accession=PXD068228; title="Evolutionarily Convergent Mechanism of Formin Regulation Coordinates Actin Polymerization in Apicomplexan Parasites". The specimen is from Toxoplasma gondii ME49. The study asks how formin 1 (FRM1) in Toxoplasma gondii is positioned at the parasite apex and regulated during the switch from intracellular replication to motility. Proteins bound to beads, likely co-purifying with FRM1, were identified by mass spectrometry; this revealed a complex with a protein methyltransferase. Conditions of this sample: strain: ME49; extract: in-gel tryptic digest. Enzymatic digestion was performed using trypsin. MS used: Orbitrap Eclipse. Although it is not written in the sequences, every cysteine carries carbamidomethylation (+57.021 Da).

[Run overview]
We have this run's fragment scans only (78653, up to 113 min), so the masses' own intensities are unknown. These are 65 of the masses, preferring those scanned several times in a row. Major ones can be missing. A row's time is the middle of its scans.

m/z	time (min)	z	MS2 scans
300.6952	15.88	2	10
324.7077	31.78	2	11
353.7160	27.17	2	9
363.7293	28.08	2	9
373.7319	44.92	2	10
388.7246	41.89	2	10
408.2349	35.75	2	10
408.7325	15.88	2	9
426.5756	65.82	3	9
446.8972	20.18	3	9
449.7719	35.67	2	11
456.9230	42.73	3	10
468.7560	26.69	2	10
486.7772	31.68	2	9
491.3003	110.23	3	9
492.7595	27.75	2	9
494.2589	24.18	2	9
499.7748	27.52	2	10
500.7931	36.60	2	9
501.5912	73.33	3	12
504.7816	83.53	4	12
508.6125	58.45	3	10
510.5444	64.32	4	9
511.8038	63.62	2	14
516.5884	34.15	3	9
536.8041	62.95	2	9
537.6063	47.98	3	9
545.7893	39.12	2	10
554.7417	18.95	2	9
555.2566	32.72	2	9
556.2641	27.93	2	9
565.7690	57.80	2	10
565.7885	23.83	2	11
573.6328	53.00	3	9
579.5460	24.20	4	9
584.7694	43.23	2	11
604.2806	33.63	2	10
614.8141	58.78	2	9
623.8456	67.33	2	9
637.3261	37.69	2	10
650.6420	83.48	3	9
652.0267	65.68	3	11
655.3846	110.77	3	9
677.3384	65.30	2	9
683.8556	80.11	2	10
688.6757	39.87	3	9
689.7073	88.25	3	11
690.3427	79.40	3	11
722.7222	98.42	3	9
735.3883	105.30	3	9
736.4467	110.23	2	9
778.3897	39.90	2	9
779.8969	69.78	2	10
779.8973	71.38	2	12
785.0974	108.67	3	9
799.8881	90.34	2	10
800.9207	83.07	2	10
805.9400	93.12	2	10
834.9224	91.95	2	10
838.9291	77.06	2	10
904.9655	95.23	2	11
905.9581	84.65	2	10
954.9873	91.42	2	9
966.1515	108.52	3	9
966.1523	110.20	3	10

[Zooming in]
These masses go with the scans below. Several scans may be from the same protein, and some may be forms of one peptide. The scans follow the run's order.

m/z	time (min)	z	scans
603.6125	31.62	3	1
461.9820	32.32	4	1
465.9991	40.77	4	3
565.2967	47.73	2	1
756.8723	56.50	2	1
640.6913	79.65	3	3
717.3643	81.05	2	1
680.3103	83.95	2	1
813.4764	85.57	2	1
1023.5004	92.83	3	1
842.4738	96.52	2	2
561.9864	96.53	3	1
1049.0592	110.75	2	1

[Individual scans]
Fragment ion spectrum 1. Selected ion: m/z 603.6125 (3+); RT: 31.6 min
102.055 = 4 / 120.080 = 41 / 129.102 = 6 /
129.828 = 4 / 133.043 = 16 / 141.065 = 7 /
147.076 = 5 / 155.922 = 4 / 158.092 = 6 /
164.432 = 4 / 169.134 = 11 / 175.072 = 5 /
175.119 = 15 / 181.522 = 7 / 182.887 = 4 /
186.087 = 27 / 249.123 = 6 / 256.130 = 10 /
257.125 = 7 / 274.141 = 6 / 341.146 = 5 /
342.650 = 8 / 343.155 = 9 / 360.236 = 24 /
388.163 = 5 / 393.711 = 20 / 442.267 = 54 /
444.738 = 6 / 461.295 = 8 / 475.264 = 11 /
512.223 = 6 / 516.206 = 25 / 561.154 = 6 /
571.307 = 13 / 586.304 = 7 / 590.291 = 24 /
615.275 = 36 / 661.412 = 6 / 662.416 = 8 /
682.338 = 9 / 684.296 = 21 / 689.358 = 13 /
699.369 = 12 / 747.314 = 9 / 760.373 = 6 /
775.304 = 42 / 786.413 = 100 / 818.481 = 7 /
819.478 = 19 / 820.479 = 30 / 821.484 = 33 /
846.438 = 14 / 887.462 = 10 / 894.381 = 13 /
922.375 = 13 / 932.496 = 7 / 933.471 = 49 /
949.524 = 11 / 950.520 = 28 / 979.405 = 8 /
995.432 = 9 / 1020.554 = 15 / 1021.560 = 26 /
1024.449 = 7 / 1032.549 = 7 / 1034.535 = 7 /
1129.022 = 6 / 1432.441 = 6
Annotation: 175.119 y1 +R, 360.236 y3 +GK, 475.264 y4 +D, 590.291 y5 +D, 689.358 y6 +V, 786.413 y7 +P, 393.711 y7^2, 887.462 y8 +T, 1034.535 y9 +F, 516.206 b4, 615.275 b5 +V, 775.304 b6 +C, 922.375 b7 +F, 158.092 y1-NH3, 747.314 a6, 894.381 a7, 102.055 imm E, 120.080 imm F, 133.043 imm C(cam)
Match: RDDEVCFTPVDDGKR - secure, 99%
Source protein: GYF domain-containing protein (TGME49_315700, A0A125YLC1)
Looks chimeric with: SSVSFQEPPTK (2+, m/z 603.80): 175.072 b2, 274.141 b3, 442.267 y4, 571.307 y5, 699.369 y6, 846.438 y7, 933.471 y8

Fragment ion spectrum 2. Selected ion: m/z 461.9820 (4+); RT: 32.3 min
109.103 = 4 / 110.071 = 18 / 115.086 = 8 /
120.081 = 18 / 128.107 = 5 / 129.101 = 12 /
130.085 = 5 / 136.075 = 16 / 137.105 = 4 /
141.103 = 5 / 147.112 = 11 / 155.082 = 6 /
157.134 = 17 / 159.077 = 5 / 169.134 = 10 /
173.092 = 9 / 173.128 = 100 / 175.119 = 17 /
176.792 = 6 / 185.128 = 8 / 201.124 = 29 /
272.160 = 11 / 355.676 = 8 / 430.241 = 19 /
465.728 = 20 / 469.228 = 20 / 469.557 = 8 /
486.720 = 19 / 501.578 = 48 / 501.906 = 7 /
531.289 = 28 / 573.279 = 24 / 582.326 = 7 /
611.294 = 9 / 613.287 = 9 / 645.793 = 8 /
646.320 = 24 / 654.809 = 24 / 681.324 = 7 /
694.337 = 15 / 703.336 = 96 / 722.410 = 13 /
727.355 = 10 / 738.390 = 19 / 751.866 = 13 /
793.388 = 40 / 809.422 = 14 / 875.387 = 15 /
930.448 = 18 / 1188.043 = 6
Annotation: 175.119 y1 +R, 430.241 y4 +PAS, 531.289 y5 +T, 646.320 y6 +D, 793.388 y7 +F, 930.448 y8 +H, 465.728 y8^2, 611.294 y11^2 +GPH, 654.809 y12^2 +S, 703.336 y13^2 +P, 469.228 y13^3, 751.866 y14^2 +P, 501.578 y14^3, 201.124 b2 +SL, 272.160 b3 +A, 694.337 y13-H2O^2, 173.128 a2, 155.082 int(GP), 157.134 int(LA-CO), 159.077 int(AS), 185.128 int(LA), 573.279 int(PPSGPH), 613.287 int(PSGPHH), 110.071 imm H, 120.081 imm F
Match: SLAAPPSGPHHFDTPASR - secure, 99%
Source protein: GYF domain-containing protein (TGME49_315700, A0A125YLC1)

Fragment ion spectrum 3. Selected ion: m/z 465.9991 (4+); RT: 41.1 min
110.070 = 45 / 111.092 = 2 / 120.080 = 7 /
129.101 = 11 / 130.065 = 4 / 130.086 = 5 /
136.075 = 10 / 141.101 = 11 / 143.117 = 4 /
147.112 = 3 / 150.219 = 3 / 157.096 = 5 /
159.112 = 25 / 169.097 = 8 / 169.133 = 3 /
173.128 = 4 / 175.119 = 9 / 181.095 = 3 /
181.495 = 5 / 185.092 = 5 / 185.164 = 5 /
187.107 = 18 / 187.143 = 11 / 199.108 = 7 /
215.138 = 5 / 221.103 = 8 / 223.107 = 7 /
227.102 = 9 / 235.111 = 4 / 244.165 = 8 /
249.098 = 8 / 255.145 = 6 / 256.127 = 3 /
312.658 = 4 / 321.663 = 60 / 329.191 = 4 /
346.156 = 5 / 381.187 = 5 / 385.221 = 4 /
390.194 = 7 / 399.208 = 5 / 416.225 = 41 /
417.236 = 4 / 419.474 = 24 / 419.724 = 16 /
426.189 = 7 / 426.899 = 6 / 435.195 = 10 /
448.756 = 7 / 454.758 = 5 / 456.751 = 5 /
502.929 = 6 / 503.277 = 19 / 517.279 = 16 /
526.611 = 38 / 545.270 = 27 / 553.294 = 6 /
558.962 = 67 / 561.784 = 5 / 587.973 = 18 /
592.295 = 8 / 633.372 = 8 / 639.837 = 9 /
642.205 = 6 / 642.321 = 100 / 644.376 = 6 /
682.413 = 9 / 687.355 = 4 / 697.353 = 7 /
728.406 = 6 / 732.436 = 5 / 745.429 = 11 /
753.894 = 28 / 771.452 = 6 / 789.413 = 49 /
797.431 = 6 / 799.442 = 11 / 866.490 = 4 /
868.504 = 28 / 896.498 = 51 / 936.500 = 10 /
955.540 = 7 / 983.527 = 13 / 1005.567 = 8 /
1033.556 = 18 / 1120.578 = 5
Annotation: 175.119 y1 +R, 329.191 y3 +GP, 416.225 y4 +S, 545.270 y5 +E, 642.321 y6 +P, 321.663 y6^2, 390.194 y7^2 +H, 561.784 y10^2 +PFV, 639.837 y11^2 +R, 426.899 y11^3, 697.353 y12^2 +D, 753.894 y13^2 +L, 502.929 y13^3, 789.413 y14^2 +A, 526.611 y14^3, 558.962 y15^3 +P, 419.474 y15^4, 587.973 y16^3 +S, 187.107 b2 +VS, 983.527 b9, 255.145 y2-NH3, 312.658 y6-H2O^2, 381.187 y7-H2O^2, 169.097 b2-H2O, 159.112 a2, 955.540 a9, 157.096 int(SP-CO), 185.092 int(SP), 199.108 int(PE-CO), 227.102 int(PE), 256.127 int(SPA), 385.221 int(LDR), 110.070 imm H, 120.080 imm F, 419.724 y15^4 13C
Match: VSPALDRPFVHPESGPR - secure, 99%
Source protein: GYF domain-containing protein (TGME49_315700, A0A125YLC1)

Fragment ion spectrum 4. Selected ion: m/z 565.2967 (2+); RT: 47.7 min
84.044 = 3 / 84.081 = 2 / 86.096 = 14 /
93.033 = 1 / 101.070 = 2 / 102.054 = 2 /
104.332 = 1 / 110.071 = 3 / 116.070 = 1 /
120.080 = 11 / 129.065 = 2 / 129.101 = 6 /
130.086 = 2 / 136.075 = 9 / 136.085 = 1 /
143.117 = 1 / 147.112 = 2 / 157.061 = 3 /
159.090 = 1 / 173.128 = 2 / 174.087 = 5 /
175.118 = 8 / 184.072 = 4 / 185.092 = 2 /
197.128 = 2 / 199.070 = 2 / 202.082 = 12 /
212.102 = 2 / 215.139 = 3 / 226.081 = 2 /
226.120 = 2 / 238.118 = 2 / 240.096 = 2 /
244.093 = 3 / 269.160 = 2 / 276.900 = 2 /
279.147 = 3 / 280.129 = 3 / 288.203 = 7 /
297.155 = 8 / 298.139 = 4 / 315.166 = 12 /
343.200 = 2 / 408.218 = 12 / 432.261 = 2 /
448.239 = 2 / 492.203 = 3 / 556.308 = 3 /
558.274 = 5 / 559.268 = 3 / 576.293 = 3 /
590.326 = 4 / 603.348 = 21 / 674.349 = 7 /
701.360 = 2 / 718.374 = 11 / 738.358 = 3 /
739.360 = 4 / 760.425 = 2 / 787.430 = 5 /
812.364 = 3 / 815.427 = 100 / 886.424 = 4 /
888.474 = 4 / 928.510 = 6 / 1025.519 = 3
Annotation: 175.118 y1 +R, 288.203 y2 +I, 603.348 y5 +SVE, 718.374 y6 +D, 815.427 y7 +P, 408.218 y7^2, 928.510 y8 +L, 202.082 b2 +NS, 315.166 b3 +L, 184.072 b2-H2O, 297.155 b3-H2O, 298.139 b3-NH3, 174.087 a2, 84.044 imm E-H2O, 86.096 imm L/I, 102.054 imm E
Match: NSLPDSVEIR - secure, 99%
Source protein: Eukaryotic translation initiation factor 6 (EIF6, A0A125YK97)

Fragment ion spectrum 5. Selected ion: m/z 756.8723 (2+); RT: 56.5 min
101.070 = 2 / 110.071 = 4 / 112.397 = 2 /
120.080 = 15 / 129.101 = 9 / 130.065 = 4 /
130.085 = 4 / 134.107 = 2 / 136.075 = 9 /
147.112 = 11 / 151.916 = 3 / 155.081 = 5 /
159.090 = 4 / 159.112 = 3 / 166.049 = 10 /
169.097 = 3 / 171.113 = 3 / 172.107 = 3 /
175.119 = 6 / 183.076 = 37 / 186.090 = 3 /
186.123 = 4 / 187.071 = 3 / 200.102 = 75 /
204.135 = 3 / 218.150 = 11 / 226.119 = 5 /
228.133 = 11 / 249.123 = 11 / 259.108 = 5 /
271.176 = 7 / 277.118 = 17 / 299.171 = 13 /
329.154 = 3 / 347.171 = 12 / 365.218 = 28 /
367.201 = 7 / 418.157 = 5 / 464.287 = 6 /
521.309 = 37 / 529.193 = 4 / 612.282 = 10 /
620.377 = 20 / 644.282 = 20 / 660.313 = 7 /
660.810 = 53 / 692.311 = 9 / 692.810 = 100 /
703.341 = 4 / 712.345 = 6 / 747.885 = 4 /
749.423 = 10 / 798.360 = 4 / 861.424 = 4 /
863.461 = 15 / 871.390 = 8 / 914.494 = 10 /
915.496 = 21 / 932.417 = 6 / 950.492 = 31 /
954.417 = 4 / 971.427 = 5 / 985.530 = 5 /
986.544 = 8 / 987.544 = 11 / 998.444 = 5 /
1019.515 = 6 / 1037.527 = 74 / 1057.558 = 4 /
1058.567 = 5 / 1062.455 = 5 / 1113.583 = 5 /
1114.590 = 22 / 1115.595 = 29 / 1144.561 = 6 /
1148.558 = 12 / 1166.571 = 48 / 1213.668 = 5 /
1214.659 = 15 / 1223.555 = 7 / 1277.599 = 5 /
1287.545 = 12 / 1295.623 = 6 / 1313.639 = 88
Annotation: 147.112 y1 +K, 218.150 y2 +A, 365.218 y3 +F, 464.287 y4 +V, 521.309 y5 +G, 620.377 y6 +V, 749.423 y7 +E, 863.461 y8 +N, 950.492 y9 +S, 1037.527 y10 +S, 1166.571 y11 +E, 1313.639 y12 +F, 200.102 b2 +AQ, 347.171 b3 +F, 129.101 y1-H2O, 130.085 y1-NH3, 1019.515 y10-H2O, 1148.558 y11-H2O, 1295.623 y12-H2O, 712.345 y13-H2O^2, 183.076 b2-NH3, 172.107 a2, 249.123 int(FE-CO), 259.108 int(FE-H2O), 277.118 int(FE), 418.157 int(ESSN), 101.070 imm Q, 120.080 imm F
Match: AQFESSNEVGVFAK - secure, 99%
Source protein: Eukaryotic translation initiation factor 6 (EIF6, A0A125YK97)

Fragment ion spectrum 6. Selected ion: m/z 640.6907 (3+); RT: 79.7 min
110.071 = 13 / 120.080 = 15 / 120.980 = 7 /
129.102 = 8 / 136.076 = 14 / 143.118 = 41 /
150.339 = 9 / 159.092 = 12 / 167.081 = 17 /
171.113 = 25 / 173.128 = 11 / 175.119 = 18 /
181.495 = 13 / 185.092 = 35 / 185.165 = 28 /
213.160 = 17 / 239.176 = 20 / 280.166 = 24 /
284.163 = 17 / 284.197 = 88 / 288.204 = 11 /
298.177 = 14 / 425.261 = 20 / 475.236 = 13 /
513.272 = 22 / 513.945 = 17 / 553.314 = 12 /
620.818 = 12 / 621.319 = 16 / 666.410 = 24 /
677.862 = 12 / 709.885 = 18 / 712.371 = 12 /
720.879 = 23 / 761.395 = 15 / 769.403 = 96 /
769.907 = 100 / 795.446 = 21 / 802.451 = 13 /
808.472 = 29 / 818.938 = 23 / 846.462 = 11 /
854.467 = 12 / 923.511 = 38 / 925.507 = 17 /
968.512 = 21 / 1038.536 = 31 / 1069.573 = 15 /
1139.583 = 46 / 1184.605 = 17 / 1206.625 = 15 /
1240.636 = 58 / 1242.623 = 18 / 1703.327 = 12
Annotation: 175.119 y1 +R, 288.204 y2 +L, 425.261 y3 +H, 553.314 y4 +Q, 666.410 y5 +L, 795.446 y6 +E, 923.511 y7 +Q, 1038.536 y8 +D, 1139.583 y9 +T, 1240.636 y10 +T, 620.818 y10^2, 720.879 y12^2 +SI, 769.403 y13^2 +P, 818.938 y14^2 +V, 171.113 b2 +GL, 284.197 b3 +I, 712.371 y12-NH3^2, 143.118 a2, 167.081 int(PS-H2O), 185.092 int(PS), 185.165 int(IV-CO), 213.160 int(IV), 280.166 int(PSI-H2O), 284.163 int(VPS), 298.177 int(PSI), 110.071 imm H, 621.319 y10^2 13C, 769.907 y13^2 13C
Match: GLIVPSITTDQELQHLR - secure, 99%
Source protein: Eukaryotic translation initiation factor 6 (EIF6, A0A125YK97)

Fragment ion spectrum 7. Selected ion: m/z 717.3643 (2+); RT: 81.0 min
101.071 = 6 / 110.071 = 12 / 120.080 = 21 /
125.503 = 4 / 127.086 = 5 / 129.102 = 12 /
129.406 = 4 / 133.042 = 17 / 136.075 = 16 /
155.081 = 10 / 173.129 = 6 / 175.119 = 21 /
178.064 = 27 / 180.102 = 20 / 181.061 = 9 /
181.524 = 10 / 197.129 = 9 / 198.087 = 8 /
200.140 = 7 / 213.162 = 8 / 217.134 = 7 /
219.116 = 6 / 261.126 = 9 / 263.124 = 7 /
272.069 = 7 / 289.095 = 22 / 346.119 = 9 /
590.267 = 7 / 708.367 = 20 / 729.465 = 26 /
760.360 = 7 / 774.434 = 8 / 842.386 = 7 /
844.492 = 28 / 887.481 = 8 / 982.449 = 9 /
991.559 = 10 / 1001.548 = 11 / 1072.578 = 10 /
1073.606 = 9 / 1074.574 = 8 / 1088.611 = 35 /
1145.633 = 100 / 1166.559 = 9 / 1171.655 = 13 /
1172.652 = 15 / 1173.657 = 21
Annotation: 175.119 y1 +R, 729.465 y6, 844.492 y7 +D, 991.559 y8 +F, 1088.611 y9 +P, 1145.633 y10 +G, 289.095 b2 +CQ, 346.119 b3 +G, 272.069 b2-NH3, 133.042 a1, 708.367 precursor-H2O^2, 127.086 int(GP-CO), 155.081 int(GP), 213.162 int(VL), 101.071 imm Q, 120.080 imm F
Match: CQGPFDTLQVLR - secure, 99%
Source protein: GYF domain-containing protein (TGME49_315700, A0A125YLC1)

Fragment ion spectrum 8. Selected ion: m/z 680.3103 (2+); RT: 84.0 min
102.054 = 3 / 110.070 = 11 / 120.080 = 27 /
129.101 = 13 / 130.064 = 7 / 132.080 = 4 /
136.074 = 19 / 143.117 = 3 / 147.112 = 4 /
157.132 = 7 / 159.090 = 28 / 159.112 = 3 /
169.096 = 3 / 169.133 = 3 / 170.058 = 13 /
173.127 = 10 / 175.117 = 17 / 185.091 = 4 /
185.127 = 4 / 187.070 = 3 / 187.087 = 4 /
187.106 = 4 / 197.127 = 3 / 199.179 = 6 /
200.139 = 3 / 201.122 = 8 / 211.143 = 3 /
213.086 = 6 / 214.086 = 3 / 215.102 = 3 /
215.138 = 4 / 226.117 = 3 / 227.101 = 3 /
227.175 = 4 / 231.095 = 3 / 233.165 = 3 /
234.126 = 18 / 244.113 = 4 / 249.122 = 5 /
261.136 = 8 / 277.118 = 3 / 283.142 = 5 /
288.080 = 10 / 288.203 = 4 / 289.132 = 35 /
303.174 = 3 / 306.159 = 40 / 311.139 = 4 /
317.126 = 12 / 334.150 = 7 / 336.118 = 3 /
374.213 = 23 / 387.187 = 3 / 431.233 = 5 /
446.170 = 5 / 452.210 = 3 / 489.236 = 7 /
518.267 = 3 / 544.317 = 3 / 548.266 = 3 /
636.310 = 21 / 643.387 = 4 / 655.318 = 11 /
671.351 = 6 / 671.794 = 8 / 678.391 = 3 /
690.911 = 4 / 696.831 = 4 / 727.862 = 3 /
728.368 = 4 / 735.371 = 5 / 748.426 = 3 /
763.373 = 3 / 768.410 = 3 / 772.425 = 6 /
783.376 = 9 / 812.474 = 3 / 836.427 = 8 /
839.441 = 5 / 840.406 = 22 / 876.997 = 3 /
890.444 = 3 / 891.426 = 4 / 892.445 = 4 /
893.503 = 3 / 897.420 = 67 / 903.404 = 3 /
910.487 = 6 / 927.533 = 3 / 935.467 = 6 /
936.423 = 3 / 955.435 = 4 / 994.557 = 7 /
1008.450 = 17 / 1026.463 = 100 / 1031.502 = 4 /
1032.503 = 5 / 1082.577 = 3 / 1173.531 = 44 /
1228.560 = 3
Annotation: 175.117 y1 +R, 303.174 y2 +Q, 374.213 y3 +A, 489.236 y4 +D, 636.310 y5 +F, 783.376 y6 +F, 840.406 y7 +G, 897.420 y8 +G, 1026.463 y9 +E, 1173.531 y10 +F, 334.150 b2 +WF, 1008.450 y9-H2O, 306.159 a2, 671.794 precursor-NH3^2, 187.070 int(EG), 249.122 int(FE-CO), 277.118 int(FE), 102.054 imm E, 120.080 imm F, 159.090 imm W
Match: WFEGGFFDAQR - secure, 99%
Source protein: GYF domain-containing protein (TGME49_315700, A0A125YLC1)
Looks chimeric with: DDGLLAAGDEGLAALHAANSR (3+, m/z 679.67): 288.080 b3, 518.267 y5, 768.410 y7, 839.441 y8, 910.487 y9

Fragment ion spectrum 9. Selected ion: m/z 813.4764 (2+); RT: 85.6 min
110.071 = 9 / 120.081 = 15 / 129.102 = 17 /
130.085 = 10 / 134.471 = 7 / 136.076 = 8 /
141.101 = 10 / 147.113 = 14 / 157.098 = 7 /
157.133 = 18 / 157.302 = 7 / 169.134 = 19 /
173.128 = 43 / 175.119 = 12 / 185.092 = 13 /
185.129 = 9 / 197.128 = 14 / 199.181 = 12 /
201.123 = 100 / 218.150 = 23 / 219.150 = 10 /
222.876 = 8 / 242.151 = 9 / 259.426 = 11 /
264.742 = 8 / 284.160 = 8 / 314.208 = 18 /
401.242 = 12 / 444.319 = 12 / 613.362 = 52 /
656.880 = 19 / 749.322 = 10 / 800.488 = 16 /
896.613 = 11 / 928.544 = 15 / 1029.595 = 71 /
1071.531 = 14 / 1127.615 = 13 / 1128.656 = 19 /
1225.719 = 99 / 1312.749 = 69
Annotation: 147.113 y1 +K, 218.150 y2 +A, 444.319 y4 +LL, 800.488 y7 +ENL, 928.544 y8 +Q, 1029.595 y9 +T, 1128.656 y10 +V, 1225.719 y11 +P, 613.362 y11^2, 1312.749 y12 +S, 656.880 y12^2, 201.123 b2 +SL, 314.208 b3 +I, 401.242 b4 +S, 129.102 y1-H2O, 130.085 y1-NH3, 173.128 a2, 157.098 int(SP-CO), 157.133 int(LA-CO), 169.134 int(PV-CO), 185.092 int(SP), 185.129 int(LA), 197.128 int(PV), 284.160 int(SPV)
Match: SLISPVTQENLLLAK - secure, 99%
Source protein: ABC transporter transmembrane region domain-containing protein (TGME49_263740, S8GDA4)

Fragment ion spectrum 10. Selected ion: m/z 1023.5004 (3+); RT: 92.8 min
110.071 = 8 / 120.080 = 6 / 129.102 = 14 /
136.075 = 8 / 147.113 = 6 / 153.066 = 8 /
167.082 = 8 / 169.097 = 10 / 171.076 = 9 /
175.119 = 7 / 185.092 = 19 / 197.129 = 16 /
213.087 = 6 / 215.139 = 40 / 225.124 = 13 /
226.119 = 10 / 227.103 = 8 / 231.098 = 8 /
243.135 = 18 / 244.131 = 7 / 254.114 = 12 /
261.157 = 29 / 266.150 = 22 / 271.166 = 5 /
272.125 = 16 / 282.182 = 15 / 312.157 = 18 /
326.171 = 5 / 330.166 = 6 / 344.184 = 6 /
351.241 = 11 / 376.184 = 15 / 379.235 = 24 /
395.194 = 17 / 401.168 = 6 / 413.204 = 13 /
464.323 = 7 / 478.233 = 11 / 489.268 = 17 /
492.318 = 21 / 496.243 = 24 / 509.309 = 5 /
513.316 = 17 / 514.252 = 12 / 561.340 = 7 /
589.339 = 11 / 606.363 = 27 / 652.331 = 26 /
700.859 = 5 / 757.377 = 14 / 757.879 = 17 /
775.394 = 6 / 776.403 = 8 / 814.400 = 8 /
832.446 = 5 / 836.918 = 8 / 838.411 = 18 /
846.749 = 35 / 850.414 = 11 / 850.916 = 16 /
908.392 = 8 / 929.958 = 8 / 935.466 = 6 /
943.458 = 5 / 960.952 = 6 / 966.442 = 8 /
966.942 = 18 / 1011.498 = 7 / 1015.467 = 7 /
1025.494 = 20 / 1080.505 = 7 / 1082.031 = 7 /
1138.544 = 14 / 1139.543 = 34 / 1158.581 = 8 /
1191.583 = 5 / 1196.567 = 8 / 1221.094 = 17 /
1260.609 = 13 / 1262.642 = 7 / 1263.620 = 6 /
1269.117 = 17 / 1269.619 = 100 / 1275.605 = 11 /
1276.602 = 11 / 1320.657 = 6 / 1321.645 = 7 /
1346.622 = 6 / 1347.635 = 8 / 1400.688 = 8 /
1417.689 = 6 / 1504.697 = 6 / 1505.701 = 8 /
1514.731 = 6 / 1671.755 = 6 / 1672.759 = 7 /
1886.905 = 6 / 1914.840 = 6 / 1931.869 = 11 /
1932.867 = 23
Annotation: 147.113 y1 +K, 261.157 y2 +N, 376.184 y3 +D, 489.268 y4 +L, 652.331 y5 +Y, 838.411 y6 +W, 1138.544 y8 +NW, 1275.605 y9 +H, 1346.622 y10 +A, 1504.697 y12 +SA, 1931.869 y16, 966.442 y16^2, 1269.117 y22^2, 243.135 b2 +EL, 330.166 b3 +S, 129.102 y1-H2O, 244.131 y2-NH3, 1914.840 y16-NH3, 1260.609 y22-NH3^2, 225.124 b2-H2O, 312.157 b3-H2O, 413.204 b4-H2O, 514.252 b5-H2O, 215.139 a2, 266.150 int(PPA), 282.182 int(PAL), 379.235 int(PPAL), 492.318 int(PPALL), 509.309 int(PALLN), 606.363 int(PPALLN), 110.071 imm H, 136.075 imm Y, 1276.602 y9 13C, 1347.635 y10 13C, 1505.701 y12 13C, 1932.867 y16 13C
Match: ELSTTPPALLNPESNSAAHNWWYLDNK - secure, 99%
Source protein: GYF domain-containing protein (TGME49_315700, A0A125YLC1)

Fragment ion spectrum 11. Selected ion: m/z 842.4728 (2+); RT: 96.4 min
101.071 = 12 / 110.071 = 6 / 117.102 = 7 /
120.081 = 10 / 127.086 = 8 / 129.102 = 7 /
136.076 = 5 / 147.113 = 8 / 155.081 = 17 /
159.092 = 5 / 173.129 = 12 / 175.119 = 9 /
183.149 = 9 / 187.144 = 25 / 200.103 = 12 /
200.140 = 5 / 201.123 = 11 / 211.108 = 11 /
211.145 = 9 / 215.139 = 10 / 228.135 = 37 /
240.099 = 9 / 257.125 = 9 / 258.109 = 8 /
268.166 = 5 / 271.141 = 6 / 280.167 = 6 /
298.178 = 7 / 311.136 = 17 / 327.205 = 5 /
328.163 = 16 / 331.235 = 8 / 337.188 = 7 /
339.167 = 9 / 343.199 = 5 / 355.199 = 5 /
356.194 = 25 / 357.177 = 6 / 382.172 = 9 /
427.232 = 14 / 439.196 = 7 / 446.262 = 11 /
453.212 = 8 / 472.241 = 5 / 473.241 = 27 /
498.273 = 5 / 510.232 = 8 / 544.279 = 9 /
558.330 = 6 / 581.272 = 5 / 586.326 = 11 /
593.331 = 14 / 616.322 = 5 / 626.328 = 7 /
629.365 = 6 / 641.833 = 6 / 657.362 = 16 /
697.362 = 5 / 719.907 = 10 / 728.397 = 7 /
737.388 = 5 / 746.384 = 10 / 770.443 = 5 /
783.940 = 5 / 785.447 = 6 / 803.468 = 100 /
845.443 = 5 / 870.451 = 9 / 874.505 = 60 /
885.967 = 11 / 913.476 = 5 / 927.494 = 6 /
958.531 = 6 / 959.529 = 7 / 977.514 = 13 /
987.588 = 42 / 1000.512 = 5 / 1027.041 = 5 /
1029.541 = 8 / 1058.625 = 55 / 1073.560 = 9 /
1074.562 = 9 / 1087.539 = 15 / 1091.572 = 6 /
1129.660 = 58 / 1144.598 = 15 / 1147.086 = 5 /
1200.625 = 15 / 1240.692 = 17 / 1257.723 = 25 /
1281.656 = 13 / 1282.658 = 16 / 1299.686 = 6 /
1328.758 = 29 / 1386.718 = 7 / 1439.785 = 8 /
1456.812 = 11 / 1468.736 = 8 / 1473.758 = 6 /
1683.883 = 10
Annotation: 147.113 y1 +K, 331.235 y3 +LA, 446.262 y4 +D, 593.331 y5 +F, 803.468 y7 +PL, 874.505 y8 +A, 987.588 y9 +L, 1058.625 y10 +A, 1129.660 y11 +A, 1257.723 y12 +Q, 629.365 y12^2, 1328.758 y13 +A, 1456.812 y14 +Q, 228.135 b2 +VQ, 356.194 b3 +Q, 427.232 b4 +A, 626.328 b6 +QA, 697.362 b7 +A, 129.102 y1-H2O, 201.123 y2-NH3, 1240.692 y12-NH3, 1439.785 y14-NH3, 719.907 y14-H2O^2, 783.940 y15-H2O^2, 211.108 b2-NH3, 339.167 b3-NH3, 200.140 a2, 183.149 int(PL-CO), 200.103 int(QA), 211.145 int(PL), 257.125 int(QQ), 271.141 int(AQA), 327.205 int(AALA), 328.163 int(QQA), 473.241 int(PLFD), 586.326 int(PLFDL), 657.362 int(PLFDLA), 101.071 imm Q, 120.081 imm F
Match: VQQAQAALAPLFDLAK - secure, 99%
Source protein: GYF domain-containing protein (TGME49_315700, A0A125YLC1)

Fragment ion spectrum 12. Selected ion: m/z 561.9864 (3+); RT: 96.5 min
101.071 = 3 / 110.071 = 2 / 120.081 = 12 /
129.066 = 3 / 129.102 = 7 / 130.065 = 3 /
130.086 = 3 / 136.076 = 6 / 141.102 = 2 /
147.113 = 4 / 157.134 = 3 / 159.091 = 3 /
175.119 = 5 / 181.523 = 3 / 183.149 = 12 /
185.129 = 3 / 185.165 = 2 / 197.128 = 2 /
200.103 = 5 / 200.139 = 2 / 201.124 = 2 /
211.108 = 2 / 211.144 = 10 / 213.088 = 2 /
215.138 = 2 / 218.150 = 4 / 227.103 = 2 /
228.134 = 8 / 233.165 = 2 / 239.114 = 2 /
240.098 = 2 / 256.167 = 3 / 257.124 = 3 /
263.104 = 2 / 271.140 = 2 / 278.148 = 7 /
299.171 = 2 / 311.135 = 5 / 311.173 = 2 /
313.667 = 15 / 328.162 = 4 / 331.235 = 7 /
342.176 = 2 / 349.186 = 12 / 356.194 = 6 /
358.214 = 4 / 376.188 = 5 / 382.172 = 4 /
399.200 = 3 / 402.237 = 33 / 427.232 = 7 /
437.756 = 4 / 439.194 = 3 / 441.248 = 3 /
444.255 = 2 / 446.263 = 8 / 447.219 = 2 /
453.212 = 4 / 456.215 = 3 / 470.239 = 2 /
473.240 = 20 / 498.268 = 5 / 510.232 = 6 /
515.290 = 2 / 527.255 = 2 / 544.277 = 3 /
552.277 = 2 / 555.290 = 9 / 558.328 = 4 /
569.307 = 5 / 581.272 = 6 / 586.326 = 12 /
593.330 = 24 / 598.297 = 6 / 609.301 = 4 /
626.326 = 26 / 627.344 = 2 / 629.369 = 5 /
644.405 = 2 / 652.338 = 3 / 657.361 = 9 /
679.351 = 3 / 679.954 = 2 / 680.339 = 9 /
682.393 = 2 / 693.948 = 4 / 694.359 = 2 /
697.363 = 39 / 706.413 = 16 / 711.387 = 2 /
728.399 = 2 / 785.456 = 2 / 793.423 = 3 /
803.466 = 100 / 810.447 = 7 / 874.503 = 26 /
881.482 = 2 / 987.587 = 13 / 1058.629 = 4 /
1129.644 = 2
Same neutral mass as scan 11, in a different charge state and at about the same time. The peaks in common include scan 11's y3, y4, y5, y7, y8, y9, y10 and y12^2.
Annotation: 147.113 y1 +K, 218.150 y2 +A, 331.235 y3 +L, 446.263 y4 +D, 593.330 y5 +F, 706.413 y6 +L, 803.466 y7 +P, 402.237 y7^2, 874.503 y8 +A, 437.756 y8^2, 987.587 y9 +L, 1058.629 y10 +A, 629.369 y12^2 +QA, 228.134 b2 +VQ, 356.194 b3 +Q, 427.232 b4 +A, 555.290 b5 +Q, 626.326 b6 +A, 697.363 b7 +A, 810.447 b8 +L, 881.482 b9 +A, 129.102 y1-H2O, 130.086 y1-NH3, 201.124 y2-NH3, 785.456 y7-H2O, 211.108 b2-NH3, 609.301 b6-NH3, 679.351 b7-H2O, 680.339 b7-NH3, 793.423 b8-NH3, 200.139 a2, 157.134 int(AL-CO), 183.149 int(PL-CO), 185.129 int(AL), 200.103 int(QA), 211.144 int(PL), 256.167 int(AAL), 257.124 int(QQ), 263.104 int(FD), 271.140 int(AQA), 328.162 int(QQA), 342.176 int(AQAA), 358.214 int(PLF), 376.188 int(LFD), 399.200 int(QAQA), 473.240 int(PLFD), 586.326 int(PLFDL), 657.361 int(PLFDLA), 101.071 imm Q, 120.081 imm F
Match: VQQAQAALAPLFDLAK - secure, 99%
Source protein: GYF domain-containing protein (TGME49_315700, A0A125YLC1)

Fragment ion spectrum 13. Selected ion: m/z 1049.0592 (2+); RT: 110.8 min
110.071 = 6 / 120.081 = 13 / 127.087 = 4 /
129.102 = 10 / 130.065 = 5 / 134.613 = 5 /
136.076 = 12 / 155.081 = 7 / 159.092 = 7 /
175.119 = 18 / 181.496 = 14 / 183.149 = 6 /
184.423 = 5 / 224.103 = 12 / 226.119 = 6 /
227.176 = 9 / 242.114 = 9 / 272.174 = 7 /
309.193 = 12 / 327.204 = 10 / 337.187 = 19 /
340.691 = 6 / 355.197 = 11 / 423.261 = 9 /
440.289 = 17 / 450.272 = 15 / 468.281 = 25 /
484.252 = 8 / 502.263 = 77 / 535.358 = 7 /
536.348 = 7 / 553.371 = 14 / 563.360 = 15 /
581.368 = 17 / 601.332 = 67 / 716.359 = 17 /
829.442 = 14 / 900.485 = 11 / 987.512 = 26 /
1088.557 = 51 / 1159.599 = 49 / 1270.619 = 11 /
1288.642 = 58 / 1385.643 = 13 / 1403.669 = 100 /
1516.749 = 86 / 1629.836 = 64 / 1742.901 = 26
Annotation: 175.119 y1 +R, 502.263 y4 +PTE, 601.332 y5 +V, 716.359 y6 +D, 829.442 y7 +L, 900.485 y8 +A, 987.512 y9 +S, 1088.557 y10 +T, 1159.599 y11 +A, 1288.642 y12 +E, 1403.669 y13 +D, 1516.749 y14 +L, 1629.836 y15 +L, 1742.901 y16 +L, 155.081 b2 +GP, 242.114 b3 +S, 355.197 b4 +L, 468.281 b5 +L, 581.368 b6 +L, 484.252 y4-H2O, 1270.619 y12-H2O, 1385.643 y13-H2O, 224.103 b3-H2O, 337.187 b4-H2O, 450.272 b5-H2O, 563.360 b6-H2O, 127.087 a2, 327.204 a4, 440.289 a5, 553.371 a6, 227.176 int(LL)
Match: GPSLLLLDEATSALDVPTER - secure, 99%
Source protein: ABC transporter transmembrane region domain-containing protein (TGME49_263740, S8GDA4)

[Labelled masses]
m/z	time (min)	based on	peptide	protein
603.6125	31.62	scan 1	RDDEVCFTPVDDGKR	GYF domain-containing protein (A0A125YLC1)
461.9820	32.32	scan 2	SLAAPPSGPHHFDTPASR	GYF domain-containing protein (A0A125YLC1)
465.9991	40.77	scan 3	VSPALDRPFVHPESGPR	GYF domain-containing protein (A0A125YLC1)
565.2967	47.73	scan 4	NSLPDSVEIR	EIF6
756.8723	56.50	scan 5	AQFESSNEVGVFAK	EIF6
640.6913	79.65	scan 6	GLIVPSITTDQELQHLR	EIF6
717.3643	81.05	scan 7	CQGPFDTLQVLR	GYF domain-containing protein (A0A125YLC1)
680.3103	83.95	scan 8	WFEGGFFDAQR	GYF domain-containing protein (A0A125YLC1)
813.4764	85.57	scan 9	SLISPVTQENLLLAK	ABC transporter transmembrane region domain-containing protein (S8GDA4)
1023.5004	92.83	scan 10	ELSTTPPALLNPESNSAAHNWWYLDNK	GYF domain-containing protein (A0A125YLC1)
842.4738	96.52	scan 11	VQQAQAALAPLFDLAK	GYF domain-containing protein (A0A125YLC1)
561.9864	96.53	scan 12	VQQAQAALAPLFDLAK	GYF domain-containing protein (A0A125YLC1)
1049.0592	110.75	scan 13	GPSLLLLDEATSALDVPTER	ABC transporter transmembrane region domain-containing protein (S8GDA4)

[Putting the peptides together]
- Scans 1, 2, 3, 7, 8, 10, 11 and 12: 7 peptides of GYF domain-containing protein (TGME49_315700, A0A125YLC1). These scans cover residues 83-100, 444-460, 672-698, 701-723, 727-741 and 789-804 of its 825 residues.
- Scans 4, 5 and 6: 3 peptides of Eukaryotic translation initiation factor 6 (EIF6, A0A125YK97). These scans cover residues 20-33 and 84-110 of its 264 residues.
- Scans 9 and 13: 2 peptides of ABC transporter transmembrane region domain-containing protein (TGME49_263740, S8GDA4). These scans cover residues 802-816 and 919-938 of its 1005 residues.